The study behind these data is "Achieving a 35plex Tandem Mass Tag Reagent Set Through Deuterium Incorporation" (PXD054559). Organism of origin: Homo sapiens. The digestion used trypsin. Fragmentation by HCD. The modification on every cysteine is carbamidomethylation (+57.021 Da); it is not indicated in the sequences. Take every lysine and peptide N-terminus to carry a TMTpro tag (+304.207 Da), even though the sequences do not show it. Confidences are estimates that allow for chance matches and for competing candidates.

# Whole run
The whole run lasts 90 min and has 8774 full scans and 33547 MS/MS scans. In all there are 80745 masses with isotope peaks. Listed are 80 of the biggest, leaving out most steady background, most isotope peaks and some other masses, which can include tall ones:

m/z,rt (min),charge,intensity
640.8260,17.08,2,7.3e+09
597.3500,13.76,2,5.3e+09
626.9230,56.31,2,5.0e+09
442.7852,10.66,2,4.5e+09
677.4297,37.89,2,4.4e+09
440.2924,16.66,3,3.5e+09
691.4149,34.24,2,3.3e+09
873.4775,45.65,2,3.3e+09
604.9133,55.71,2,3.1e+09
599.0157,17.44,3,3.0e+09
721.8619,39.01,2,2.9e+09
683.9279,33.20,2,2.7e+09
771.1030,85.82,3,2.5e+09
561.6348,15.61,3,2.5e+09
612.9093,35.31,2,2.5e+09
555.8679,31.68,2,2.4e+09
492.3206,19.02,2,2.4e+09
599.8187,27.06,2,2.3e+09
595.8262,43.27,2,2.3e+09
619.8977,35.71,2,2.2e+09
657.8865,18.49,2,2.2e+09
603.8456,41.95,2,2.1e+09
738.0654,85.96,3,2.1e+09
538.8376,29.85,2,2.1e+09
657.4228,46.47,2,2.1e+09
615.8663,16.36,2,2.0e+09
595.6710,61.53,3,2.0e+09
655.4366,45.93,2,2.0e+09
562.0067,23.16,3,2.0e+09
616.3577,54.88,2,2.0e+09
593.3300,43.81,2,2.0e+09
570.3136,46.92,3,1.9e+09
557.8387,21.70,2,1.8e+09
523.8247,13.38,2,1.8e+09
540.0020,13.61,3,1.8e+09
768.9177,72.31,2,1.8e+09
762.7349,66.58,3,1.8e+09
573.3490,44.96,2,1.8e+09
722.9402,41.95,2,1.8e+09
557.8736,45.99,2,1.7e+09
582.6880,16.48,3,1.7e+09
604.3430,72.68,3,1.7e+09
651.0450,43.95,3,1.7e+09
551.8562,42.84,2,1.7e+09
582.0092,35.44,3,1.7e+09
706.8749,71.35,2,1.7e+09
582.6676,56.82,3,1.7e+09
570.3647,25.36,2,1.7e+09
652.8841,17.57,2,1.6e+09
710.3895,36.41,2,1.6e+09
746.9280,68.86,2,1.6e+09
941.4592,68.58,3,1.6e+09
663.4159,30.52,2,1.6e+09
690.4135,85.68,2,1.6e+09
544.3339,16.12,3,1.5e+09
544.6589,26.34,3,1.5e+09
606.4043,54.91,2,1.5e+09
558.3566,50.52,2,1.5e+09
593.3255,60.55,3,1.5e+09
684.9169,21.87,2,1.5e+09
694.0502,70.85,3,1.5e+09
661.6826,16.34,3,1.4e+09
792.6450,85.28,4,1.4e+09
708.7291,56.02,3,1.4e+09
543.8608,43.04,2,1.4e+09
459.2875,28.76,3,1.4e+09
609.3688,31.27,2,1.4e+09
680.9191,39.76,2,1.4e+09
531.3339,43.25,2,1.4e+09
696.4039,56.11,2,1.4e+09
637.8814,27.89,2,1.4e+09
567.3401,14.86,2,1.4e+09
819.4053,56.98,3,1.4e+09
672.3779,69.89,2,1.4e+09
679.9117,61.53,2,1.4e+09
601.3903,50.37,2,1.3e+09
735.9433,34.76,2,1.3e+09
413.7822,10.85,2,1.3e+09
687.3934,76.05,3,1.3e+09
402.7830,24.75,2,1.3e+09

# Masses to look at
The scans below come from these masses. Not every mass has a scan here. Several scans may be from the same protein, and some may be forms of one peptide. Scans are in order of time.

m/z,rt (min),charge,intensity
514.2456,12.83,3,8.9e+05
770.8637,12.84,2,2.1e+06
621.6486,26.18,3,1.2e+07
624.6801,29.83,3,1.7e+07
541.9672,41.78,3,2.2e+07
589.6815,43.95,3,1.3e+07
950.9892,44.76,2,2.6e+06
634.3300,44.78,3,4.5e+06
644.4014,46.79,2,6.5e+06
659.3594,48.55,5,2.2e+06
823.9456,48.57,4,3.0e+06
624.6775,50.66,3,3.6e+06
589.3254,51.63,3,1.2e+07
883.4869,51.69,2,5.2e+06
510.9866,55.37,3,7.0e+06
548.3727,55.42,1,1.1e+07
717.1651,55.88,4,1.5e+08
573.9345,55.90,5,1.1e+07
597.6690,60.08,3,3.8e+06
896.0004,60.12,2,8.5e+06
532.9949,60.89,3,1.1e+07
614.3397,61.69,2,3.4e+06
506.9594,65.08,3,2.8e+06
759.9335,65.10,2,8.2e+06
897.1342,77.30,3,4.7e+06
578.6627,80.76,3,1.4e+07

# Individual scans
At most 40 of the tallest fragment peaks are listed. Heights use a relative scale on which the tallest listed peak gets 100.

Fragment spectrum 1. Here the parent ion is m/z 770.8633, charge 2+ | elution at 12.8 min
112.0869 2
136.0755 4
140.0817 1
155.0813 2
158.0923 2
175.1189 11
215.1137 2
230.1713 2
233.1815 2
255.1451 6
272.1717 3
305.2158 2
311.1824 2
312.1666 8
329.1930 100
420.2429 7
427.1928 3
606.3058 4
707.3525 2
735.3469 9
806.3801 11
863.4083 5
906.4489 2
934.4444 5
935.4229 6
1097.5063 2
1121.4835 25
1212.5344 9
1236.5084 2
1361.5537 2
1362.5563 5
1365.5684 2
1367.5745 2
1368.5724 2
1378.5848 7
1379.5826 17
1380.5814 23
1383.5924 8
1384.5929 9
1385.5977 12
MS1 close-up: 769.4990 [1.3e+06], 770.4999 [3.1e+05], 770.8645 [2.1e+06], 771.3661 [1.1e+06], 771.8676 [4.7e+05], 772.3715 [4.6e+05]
Explained peaks:
immonium R-NH3	112.0869
immonium Y	136.0755
int GP	155.0813
y1-NH3+	158.0923
y1+	175.1189
y2-NH3+	255.1451
y2+	272.1717
whole tag	305.2158
y3-H2O+	311.1824
y3-NH3+	312.1666
y3+	329.1930
b1+	420.2429
y4-NH3+	427.1928
b3+	606.3058
a4+	707.3525
b4+	735.3469
b5+	806.3801
b6+	863.4083
a7+	906.4489
b7+	934.4444
y9+	935.4229
b8+	1097.5063
y11+	1121.4835
b9+	1212.5344
Ranking:
1. DGEEAGAYDGPR [0.99]
Protein: Protein disulfide-isomerase A3 (PDIA3, P30101)

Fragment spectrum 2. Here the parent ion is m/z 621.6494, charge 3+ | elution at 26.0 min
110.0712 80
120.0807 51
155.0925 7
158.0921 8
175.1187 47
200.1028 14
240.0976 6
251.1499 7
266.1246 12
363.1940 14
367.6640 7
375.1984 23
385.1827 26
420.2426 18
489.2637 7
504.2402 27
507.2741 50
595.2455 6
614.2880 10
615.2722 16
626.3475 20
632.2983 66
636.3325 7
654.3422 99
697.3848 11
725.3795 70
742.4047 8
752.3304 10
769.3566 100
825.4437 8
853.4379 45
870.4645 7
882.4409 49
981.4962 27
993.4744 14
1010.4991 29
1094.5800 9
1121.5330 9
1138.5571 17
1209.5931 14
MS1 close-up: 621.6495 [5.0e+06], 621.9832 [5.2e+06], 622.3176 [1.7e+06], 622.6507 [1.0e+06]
Explained peaks:
immonium H	110.0712
immonium F	120.0807
y1-NH3+	158.0921
y1+	175.1187
int AQ	200.1028
int LH	251.1499
int HQ	266.1246
y3+	375.1984
y6++	385.1827
b1+	420.2426
b2-H2O+	489.2637
y4+	504.2402
b2+	507.2741
y5-H2O+	614.2880
y5-NH3+	615.2722
a3+	626.3475
y5+	632.2983
b3-H2O+	636.3325
b3+	654.3422
a4+	697.3848
b4+	725.3795
y6-NH3+	752.3304
y6+	769.3566
a5+	825.4437
b5+	853.4379
y7+	882.4409
b6+	981.4962
y8-NH3+	993.4744
y8+	1010.4991
b7+	1094.5800
y9-NH3+	1121.5330
y9+	1138.5571
y10+	1209.5931
Ranking:
1. DSFAQQLHQEAER [0.99]
Protein: Protein FAM83H (FAM83H, Q6ZRV2)

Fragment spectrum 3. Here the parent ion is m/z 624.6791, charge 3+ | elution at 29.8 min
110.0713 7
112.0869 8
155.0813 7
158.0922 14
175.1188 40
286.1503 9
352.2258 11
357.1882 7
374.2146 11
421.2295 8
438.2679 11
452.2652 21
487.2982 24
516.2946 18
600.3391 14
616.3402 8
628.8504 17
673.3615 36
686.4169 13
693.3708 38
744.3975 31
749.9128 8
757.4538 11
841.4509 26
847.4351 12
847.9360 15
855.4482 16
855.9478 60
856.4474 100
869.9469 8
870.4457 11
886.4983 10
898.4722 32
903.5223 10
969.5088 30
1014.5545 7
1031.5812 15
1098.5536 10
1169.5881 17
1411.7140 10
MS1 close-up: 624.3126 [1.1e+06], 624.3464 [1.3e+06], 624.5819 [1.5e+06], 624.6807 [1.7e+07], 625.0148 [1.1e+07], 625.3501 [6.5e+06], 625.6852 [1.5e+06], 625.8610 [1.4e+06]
Explained peaks:
immonium R-NH3	112.0869
int GP	155.0813
y1-NH3+	158.0922
y1+	175.1188
y3-NH3+	286.1503
b3++	352.2258
y4-NH3+	357.1882
y4+	374.2146
y9++	421.2295
b5++	452.2652
y5+	487.2982
b7++	516.2946
b9++	600.3391
y6+	616.3402
b10++	628.8504
y7+	673.3615
b3-NH3+	686.4169
b11++	693.3708
y8+	744.3975
b12++	749.9128
b4-NH3+	757.4538
y9+	841.4509
b5-NH3+	886.4983
y10+	898.4722
b5+	903.5223
y11+	969.5088
b7-NH3+	1014.5545
b7+	1031.5812
y12+	1098.5536
y13+	1169.5881
y15+	1411.7140
Ranking:
1. RLEAEAGPAGELAGAR [0.99]
Protein: Protein FAM83H (FAM83H, Q6ZRV2)

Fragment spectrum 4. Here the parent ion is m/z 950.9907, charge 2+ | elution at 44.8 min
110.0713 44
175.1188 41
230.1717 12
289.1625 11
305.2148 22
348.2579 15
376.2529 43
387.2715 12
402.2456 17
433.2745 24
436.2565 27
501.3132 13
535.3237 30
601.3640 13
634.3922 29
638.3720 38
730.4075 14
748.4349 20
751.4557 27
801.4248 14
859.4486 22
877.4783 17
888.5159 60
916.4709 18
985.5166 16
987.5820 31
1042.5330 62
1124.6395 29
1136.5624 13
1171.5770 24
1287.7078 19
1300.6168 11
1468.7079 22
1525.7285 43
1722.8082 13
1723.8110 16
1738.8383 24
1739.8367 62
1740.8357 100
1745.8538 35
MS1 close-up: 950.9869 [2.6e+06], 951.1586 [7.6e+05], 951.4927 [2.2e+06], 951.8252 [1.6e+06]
Explained peaks:
y1+	175.1188
whole tag	305.2148
a1+	348.2579
b1+	376.2529
y3+	387.2715
b2+	433.2745
b4+	601.3640
b5+	730.4075
y7+	801.4248
b6+	859.4486
b7+	916.4709
y9+	985.5166
y10+	1042.5330
y11+	1171.5770
y12+	1300.6168
y14+	1468.7079
y15+	1525.7285
Ranking:
1. AGPAEEGPSGPMEVLR [0.99]
Protein: Protein FAM83H (FAM83H, Q6ZRV2)

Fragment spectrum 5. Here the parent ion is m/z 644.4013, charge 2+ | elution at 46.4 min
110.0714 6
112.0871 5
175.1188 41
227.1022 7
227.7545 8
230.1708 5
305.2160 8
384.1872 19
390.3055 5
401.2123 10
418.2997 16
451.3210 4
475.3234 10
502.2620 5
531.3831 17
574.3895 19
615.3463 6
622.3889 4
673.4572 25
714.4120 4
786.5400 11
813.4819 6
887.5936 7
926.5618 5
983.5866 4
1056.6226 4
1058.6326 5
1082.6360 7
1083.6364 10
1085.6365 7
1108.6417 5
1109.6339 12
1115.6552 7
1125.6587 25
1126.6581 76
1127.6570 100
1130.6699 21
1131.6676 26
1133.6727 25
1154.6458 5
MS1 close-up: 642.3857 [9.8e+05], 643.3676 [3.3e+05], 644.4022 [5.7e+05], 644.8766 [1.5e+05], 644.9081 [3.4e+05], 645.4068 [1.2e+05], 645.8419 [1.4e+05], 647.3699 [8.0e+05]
Explained peaks:
immonium R-NH3	112.0871
y1+	175.1188
whole tag	305.2160
y3-NH3+	384.1872
y3+	401.2123
b2+	475.3234
y4+	502.2620
b3+	574.3895
y5+	615.3463
b4+	673.4572
y6+	714.4120
b5+	786.5400
y7+	813.4819
b6+	887.5936
y8+	926.5618
Ranking:
1. GLVVLTPER [0.99]
Protein: Disintegrin and metalloproteinase domain-containing protein 15 (ADAM15, Q13444)

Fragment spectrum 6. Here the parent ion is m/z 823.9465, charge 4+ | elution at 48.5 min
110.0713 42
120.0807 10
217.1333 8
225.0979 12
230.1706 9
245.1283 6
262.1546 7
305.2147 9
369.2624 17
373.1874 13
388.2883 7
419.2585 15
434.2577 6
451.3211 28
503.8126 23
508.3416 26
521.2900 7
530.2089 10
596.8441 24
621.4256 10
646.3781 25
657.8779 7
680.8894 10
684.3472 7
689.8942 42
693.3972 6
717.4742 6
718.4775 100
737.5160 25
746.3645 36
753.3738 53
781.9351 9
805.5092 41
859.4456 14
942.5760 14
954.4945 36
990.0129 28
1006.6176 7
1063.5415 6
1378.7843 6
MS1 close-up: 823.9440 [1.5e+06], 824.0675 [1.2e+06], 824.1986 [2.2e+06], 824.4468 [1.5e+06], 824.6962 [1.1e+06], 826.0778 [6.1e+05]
Explained peaks:
immonium H	110.0713
immonium F	120.0807
int PF-CO	217.1333
int HS	225.0979
int PF	245.1283
whole tag	305.2147
b1++	369.2624
int PFQ	373.1874
y1+	451.3211
b4++	503.8126
y2+	508.3416
int PSTED	530.2089
b6++	596.8441
y3+	621.4256
b7++	646.3781
y9++	657.8779
b8-H2O++	680.8894
b8++	689.8942
y10++	693.3972
y4+	718.4775
b1+	737.5160
b10++	781.9351
y5+	805.5092
y6+	942.5760
b13++	954.4945
b14++	990.0129
b4+	1006.6176
b8+	1378.7843
Ranking:
1. KPGDGEVSPSTEDAPFQHSPLGK [0.99]
Protein: Germinal-center associated nuclear protein (MCM3AP, O60318)

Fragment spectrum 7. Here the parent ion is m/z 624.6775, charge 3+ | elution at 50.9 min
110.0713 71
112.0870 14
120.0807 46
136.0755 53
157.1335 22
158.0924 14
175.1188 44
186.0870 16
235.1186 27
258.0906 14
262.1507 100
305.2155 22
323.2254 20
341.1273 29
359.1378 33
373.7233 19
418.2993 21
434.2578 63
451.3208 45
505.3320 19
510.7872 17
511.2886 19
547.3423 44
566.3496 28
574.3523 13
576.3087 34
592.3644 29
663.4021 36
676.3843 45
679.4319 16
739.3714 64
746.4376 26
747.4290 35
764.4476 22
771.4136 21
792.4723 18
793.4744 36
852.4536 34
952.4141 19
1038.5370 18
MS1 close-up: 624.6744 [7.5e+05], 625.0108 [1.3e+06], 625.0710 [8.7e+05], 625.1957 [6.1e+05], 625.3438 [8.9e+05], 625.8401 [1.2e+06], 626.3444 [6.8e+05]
Explained peaks:
immonium R-NH3	112.0870
immonium Y	136.0755
y1-NH3+	158.0924
y1+	175.1188
whole tag	305.2155
b1+	418.2993
b2+	505.3320
b3-H2O+	574.3523
y5+	576.3087
b3+	592.3644
b4+	663.4021
y6+	739.3714
b5-H2O+	746.4376
b5+	764.4476
y7+	852.4536
Ranking:
1. LSSATANALYSSNLR [0.99]
Protein: Protein FAM83H (FAM83H, Q6ZRV2)

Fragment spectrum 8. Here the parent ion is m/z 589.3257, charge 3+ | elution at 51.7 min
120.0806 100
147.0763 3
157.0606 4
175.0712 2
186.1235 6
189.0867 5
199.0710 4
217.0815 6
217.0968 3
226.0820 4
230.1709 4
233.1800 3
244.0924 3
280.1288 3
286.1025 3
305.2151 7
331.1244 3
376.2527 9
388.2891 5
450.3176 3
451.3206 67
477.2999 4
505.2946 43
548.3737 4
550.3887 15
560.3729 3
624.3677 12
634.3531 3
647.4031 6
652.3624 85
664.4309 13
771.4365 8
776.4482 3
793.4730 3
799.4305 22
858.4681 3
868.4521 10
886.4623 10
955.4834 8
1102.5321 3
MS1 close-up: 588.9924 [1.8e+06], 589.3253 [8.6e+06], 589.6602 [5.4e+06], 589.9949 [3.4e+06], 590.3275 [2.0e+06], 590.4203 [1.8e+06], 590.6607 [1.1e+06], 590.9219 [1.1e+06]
Explained peaks:
immonium F	120.0806
int SS-CO	147.0763
int SS-H2O	157.0606
int SS	175.0712
int SE-CO	189.0867
int SE-H2O	199.0710
int SE	217.0815
int EN-H2O	226.0820
int EN	244.0924
whole tag	305.2151
int SEN	331.1244
b1+	376.2527
y1+	451.3206
a2+	477.2999
b2+	505.2946
y2+	550.3887
a3+	624.3677
b3-H2O+	634.3531
y3-NH3+	647.4031
b3+	652.3624
y3+	664.4309
a4+	771.4365
y4-NH3+	776.4482
y4+	793.4730
b4+	799.4305
a5+	858.4681
b5-H2O+	868.4521
b5+	886.4623
b6-H2O+	955.4834
b7+	1102.5321
Ranking:
1. AEFFSSENVK [0.99]
Protein: C1GALT1-specific chaperone 1 (C1GALT1C1, Q96EU7)

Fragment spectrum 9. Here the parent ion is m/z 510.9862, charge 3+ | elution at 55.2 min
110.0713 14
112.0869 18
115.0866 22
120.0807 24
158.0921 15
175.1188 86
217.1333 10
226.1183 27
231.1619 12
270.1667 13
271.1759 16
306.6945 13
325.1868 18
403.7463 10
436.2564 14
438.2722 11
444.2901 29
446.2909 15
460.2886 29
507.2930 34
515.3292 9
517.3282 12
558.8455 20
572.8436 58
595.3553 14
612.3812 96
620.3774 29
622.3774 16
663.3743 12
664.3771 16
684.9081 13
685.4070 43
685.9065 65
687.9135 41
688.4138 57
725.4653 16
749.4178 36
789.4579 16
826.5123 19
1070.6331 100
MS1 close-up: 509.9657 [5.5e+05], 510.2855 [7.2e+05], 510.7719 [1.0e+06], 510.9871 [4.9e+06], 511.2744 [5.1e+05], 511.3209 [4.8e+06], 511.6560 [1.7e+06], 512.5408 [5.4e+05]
Explained peaks:
immonium R-NH3	112.0869
immonium F	120.0807
y1-NH3+	158.0921
y1+	175.1188
int PQ	226.1183
b1++	231.1619
y2-NH3+	271.1759
y5++	306.6945
int PQV	325.1868
b4++	403.7463
int IPQV	438.2722
b5++	460.2886
y4+	515.3292
b7++	572.8436
y5-NH3+	595.3553
y5+	612.3812
b8++	622.3774
b3-NH3+	688.4138
y6+	725.4653
b4-NH3+	789.4579
y7+	826.5123
y9+	1070.6331
Ranking:
1. RPFTIPQVLR [0.99]
Protein: Activating signal cointegrator 1 complex subunit 2 (ASCC2, Q9H1I8)

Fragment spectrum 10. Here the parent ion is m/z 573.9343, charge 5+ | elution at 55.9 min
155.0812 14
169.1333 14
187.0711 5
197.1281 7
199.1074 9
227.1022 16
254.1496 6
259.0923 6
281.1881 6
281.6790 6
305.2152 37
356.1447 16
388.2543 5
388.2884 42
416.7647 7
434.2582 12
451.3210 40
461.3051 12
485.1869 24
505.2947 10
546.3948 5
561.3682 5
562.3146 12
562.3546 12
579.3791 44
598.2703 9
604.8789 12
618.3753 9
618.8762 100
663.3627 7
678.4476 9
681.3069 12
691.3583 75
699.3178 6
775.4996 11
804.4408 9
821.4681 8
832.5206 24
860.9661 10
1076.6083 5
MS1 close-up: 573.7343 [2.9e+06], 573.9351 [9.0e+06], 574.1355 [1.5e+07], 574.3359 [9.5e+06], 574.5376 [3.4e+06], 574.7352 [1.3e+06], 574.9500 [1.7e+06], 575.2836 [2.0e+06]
Explained peaks:
int GP	155.0812
int PV-CO	169.1333
int GE	187.0711
int PV	197.1281
int PE-CO	199.1074
int PE	227.1022
int VGP	254.1496
int EE	259.0923
y2-NH3++	281.6790
whole tag	305.2152
int PEE	356.1447
y4++	388.2543
y5++	416.7647
b1+	434.2582
y1+	451.3210
int PEEE	485.1869
b2+	505.2947
int LK	546.3948
y2-H2O+	561.3682
b3+	562.3146
y2-NH3+	562.3546
y2+	579.3791
int PEEEI	598.2703
b6++	618.8762
a4+	663.3627
y3+	678.4476
b4+	691.3583
int PEEEIT	699.3178
y4+	775.4996
b5+	804.4408
y5+	832.5206
b10++	860.9661
Ranking:
1. EAGELKPEEEITVGPVQK [0.99]
Protein: Coatomer subunit beta (COPB1, P53618)

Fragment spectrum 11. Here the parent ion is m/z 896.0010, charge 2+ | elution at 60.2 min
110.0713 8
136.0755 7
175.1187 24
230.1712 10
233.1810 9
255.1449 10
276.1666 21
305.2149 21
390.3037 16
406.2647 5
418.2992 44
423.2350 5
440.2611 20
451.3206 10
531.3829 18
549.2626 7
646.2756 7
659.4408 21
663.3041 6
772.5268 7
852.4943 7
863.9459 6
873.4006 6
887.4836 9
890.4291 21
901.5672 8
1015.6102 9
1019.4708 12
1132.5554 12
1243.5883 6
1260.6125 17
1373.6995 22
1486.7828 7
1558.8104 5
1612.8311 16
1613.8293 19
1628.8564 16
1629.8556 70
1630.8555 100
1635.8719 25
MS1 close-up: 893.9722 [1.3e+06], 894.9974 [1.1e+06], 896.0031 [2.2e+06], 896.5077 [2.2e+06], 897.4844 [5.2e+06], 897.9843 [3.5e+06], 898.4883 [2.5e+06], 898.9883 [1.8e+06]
Explained peaks:
y1+	175.1187
y2+	276.1666
whole tag	305.2149
a1+	390.3037
b1+	418.2992
b2+	531.3829
y5+	549.2626
y6-NH3+	646.2756
b3+	659.4408
y6+	663.3041
b4+	772.5268
y8-NH3+	873.4006
prec-NH3++	887.4836
y8+	890.4291
b5+	901.5672
b6+	1015.6102
y9+	1019.4708
y10+	1132.5554
y11-NH3+	1243.5883
y11+	1260.6125
y12+	1373.6995
Ranking:
1. LLQLENINSGETR [0.99]
Protein: Tyrosine-protein phosphatase non-receptor type 2 (PTPN2, P17706)

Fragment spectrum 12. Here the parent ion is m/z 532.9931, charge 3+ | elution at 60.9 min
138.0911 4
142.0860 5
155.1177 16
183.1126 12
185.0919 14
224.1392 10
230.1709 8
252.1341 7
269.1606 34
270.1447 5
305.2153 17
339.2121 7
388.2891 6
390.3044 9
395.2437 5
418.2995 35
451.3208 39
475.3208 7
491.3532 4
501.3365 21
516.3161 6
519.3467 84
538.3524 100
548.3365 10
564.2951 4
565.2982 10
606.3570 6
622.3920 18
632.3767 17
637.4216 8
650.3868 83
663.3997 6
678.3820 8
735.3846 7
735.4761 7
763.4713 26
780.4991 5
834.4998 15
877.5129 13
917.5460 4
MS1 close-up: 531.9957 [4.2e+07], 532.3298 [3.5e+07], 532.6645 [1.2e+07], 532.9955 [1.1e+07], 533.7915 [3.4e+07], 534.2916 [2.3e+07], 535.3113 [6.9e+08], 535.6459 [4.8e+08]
Explained peaks:
int T[Dehydrated]V-CO	155.1177
int T[Dehydrated]V	183.1126
int T[Dehydrated]VS-H2O	252.1341
int T[Dehydrated]VS	270.1447
whole tag	305.2153
a1+	390.3044
b1+	418.2995
y1+	451.3208
a2+	491.3532
b2-H2O+	501.3365
b2+	519.3467
y2+	538.3524
a3+	622.3920
b3-H2O+	632.3767
y3+	637.4216
b3+	650.3868
a4+	735.4761
b4+	763.4713
y5+	834.4998
b5+	877.5129
Ranking:
1. LTMLNT[Dehydrated]VSK [0.90]
Protein: Endophilin-A2 (SH3GL1, Q99961)

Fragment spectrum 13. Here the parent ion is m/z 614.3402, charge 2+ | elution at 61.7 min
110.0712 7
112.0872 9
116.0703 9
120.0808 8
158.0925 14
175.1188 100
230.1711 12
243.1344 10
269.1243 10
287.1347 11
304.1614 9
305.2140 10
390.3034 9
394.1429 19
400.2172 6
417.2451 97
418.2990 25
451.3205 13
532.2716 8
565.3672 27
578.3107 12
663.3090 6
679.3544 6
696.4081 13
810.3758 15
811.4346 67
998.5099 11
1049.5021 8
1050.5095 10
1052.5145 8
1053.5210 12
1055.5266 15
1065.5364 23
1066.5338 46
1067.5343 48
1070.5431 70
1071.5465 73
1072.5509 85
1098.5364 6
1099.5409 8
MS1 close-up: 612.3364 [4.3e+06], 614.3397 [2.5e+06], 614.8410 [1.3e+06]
Explained peaks:
immonium R-NH3	112.0872
immonium F	120.0808
y1-NH3+	158.0925
y1+	175.1188
int IE	243.1344
y2-NH3+	287.1347
y2+	304.1614
whole tag	305.2140
a1+	390.3034
int FMD	394.1429
y3-NH3+	400.2172
y3+	417.2451
b1+	418.2990
y4+	532.2716
b2+	565.3672
y5+	663.3090
b3+	696.4081
y6+	810.3758
b4+	811.4346
Ranking:
1. LFMDIER [0.99]
Protein: Coiled-coil domain-containing protein 15 (CCDC15, Q0P6D6)

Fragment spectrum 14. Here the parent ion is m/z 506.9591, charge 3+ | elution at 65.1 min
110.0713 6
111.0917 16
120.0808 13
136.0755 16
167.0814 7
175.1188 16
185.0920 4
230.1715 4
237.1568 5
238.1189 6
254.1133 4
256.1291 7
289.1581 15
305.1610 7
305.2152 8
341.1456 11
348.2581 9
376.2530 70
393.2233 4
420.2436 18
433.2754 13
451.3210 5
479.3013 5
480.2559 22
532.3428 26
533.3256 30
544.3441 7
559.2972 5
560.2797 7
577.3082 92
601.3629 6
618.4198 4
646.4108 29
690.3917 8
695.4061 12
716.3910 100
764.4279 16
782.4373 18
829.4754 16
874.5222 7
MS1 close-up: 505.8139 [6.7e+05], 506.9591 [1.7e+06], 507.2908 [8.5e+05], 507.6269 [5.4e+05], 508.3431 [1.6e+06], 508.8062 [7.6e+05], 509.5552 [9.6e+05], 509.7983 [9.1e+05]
Explained peaks:
immonium F	120.0808
int PS-H2O	167.0814
y1+	175.1188
int PS	185.0920
int PSA-H2O	238.1189
int PSA	256.1291
y5++	289.1581
y2-NH3+	305.1610
whole tag	305.2152
int PAGD	341.1456
a1+	348.2581
b1+	376.2530
y3+	393.2233
y4+	480.2559
b3+	544.3441
y5-H2O+	559.2972
y5-NH3+	560.2797
y5+	577.3082
b4+	601.3629
y6+	690.3917
b5+	716.3910
b6+	829.4754
Ranking:
1. APAGDLLPSAFR [0.99]
Protein: Protein FAM83H (FAM83H, Q6ZRV2)

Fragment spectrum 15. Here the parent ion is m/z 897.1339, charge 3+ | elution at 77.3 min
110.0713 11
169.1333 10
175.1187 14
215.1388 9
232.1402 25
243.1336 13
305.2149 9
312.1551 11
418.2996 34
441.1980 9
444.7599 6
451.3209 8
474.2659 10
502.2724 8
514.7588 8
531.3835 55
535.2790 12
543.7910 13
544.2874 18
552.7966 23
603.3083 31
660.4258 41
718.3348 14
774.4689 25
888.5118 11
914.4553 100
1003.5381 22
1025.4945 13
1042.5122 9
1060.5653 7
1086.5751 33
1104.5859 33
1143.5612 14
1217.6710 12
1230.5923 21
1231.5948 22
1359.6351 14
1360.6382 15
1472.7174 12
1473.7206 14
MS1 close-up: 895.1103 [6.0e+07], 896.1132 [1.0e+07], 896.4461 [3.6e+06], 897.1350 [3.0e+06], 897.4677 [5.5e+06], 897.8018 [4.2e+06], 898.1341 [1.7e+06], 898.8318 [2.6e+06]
Explained peaks:
y1+	175.1187
int TI	215.1388
y2+	232.1402
int IE	243.1336
whole tag	305.2149
int PVD	312.1551
b1+	418.2996
int PVDE	441.1980
y4+	474.2659
b2+	531.3835
y5+	603.3083
b3+	660.4258
y6+	718.3348
b4+	774.4689
b5+	888.5118
y8+	914.4553
b6+	1003.5381
y9-NH3+	1025.4945
y9+	1042.5122
b7-H2O+	1086.5751
b7+	1104.5859
y10+	1143.5612
b8+	1217.6710
y11+	1230.5923
y11+ 13C	1231.5948
y12+	1359.6351
y12+ 13C	1360.6382
y13+	1472.7174
y13+ 13C	1473.7206
Ranking:
1. LIENNDTILESTQPVDELEGR [0.99]
Protein: Serine protease FAM111A (FAM111A, Q96PZ2)

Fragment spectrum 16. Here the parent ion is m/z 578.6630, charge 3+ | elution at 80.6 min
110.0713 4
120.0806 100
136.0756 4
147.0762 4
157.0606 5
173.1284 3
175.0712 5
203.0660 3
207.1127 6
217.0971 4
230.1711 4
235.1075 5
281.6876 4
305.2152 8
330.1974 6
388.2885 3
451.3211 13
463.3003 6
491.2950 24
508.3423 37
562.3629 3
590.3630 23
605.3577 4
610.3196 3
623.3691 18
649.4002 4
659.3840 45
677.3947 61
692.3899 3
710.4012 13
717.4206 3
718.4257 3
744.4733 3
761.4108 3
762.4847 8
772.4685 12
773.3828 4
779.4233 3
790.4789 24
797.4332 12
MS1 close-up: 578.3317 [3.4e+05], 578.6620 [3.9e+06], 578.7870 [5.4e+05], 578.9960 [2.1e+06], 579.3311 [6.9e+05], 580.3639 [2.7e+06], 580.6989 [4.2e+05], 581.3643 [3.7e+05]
Explained peaks:
immonium F	120.0806
int SS-CO	147.0762
int SS-H2O	157.0606
int SS	175.0712
int SD	203.0660
int FS-CO	207.1127
int FS-H2O	217.0971
int FS	235.1075
whole tag	305.2152
y1+	451.3211
a1+	463.3003
b1+	491.2950
y2+	508.3423
a2+	562.3629
b2+	590.3630
y3-H2O+	605.3577
y3+	623.3691
a3+	649.4002
b3-H2O+	659.3840
b3+	677.3947
y4-H2O+	692.3899
y4+	710.4012
a4+	762.4847
b4-H2O+	772.4685
y5-H2O+	779.4233
b4+	790.4789
y5+	797.4332
Ranking:
1. WVSIFSSDGK [0.99]
Protein: Tripartite motif-containing protein 2 (TRIM2, Q9C040)

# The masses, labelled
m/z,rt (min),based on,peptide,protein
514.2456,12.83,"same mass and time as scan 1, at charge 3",DGEEAGAYDGPR,PDIA3
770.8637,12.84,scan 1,DGEEAGAYDGPR,PDIA3
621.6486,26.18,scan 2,DSFAQQLHQEAER,FAM83H
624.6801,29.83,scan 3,RLEAEAGPAGELAGAR,FAM83H
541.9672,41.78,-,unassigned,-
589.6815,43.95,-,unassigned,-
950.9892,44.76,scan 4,AGPAEEGPSGPMEVLR,FAM83H
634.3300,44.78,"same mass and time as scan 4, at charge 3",AGPAEEGPSGPMEVLR,FAM83H
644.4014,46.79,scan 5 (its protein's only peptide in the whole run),GLVVLTPER,ADAM15 (rests on one peptide)
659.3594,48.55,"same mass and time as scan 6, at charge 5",KPGDGEVSPSTEDAPFQHSPLGK,MCM3AP
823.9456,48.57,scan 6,KPGDGEVSPSTEDAPFQHSPLGK,MCM3AP
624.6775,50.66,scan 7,LSSATANALYSSNLR,FAM83H
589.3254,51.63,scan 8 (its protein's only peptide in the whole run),AEFFSSENVK,C1GALT1C1 (rests on one peptide)
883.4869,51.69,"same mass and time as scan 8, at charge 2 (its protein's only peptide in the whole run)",AEFFSSENVK,C1GALT1C1 (rests on one peptide)
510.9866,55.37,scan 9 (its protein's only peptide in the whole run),RPFTIPQVLR,ASCC2 (rests on one peptide)
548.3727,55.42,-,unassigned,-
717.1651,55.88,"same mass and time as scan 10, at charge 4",EAGELKPEEEITVGPVQK,COPB1
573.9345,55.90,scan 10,EAGELKPEEEITVGPVQK,COPB1
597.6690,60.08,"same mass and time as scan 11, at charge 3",LLQLENINSGETR,PTPN2
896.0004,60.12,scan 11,LLQLENINSGETR,PTPN2
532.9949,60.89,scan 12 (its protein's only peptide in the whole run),LTMLNT[Dehydrated]VSK,SH3GL1 (rests on one peptide)
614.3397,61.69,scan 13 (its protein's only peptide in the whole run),LFMDIER,CCDC15 (rests on one peptide)
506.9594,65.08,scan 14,APAGDLLPSAFR,FAM83H
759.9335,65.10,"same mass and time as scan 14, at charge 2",APAGDLLPSAFR,FAM83H
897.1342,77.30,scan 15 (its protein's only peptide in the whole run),LIENNDTILESTQPVDELEGR,FAM111A (rests on one peptide)
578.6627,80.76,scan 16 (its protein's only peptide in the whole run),WVSIFSSDGK,TRIM2 (rests on one peptide)

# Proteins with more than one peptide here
- Scans 2, 3, 4, 7 and 14: 5 peptides of Protein FAM83H (FAM83H, Q6ZRV2). These scans cover residues 379-394, 620-631, 795-807, 948-963 and 1023-1037 of its 1179 residues.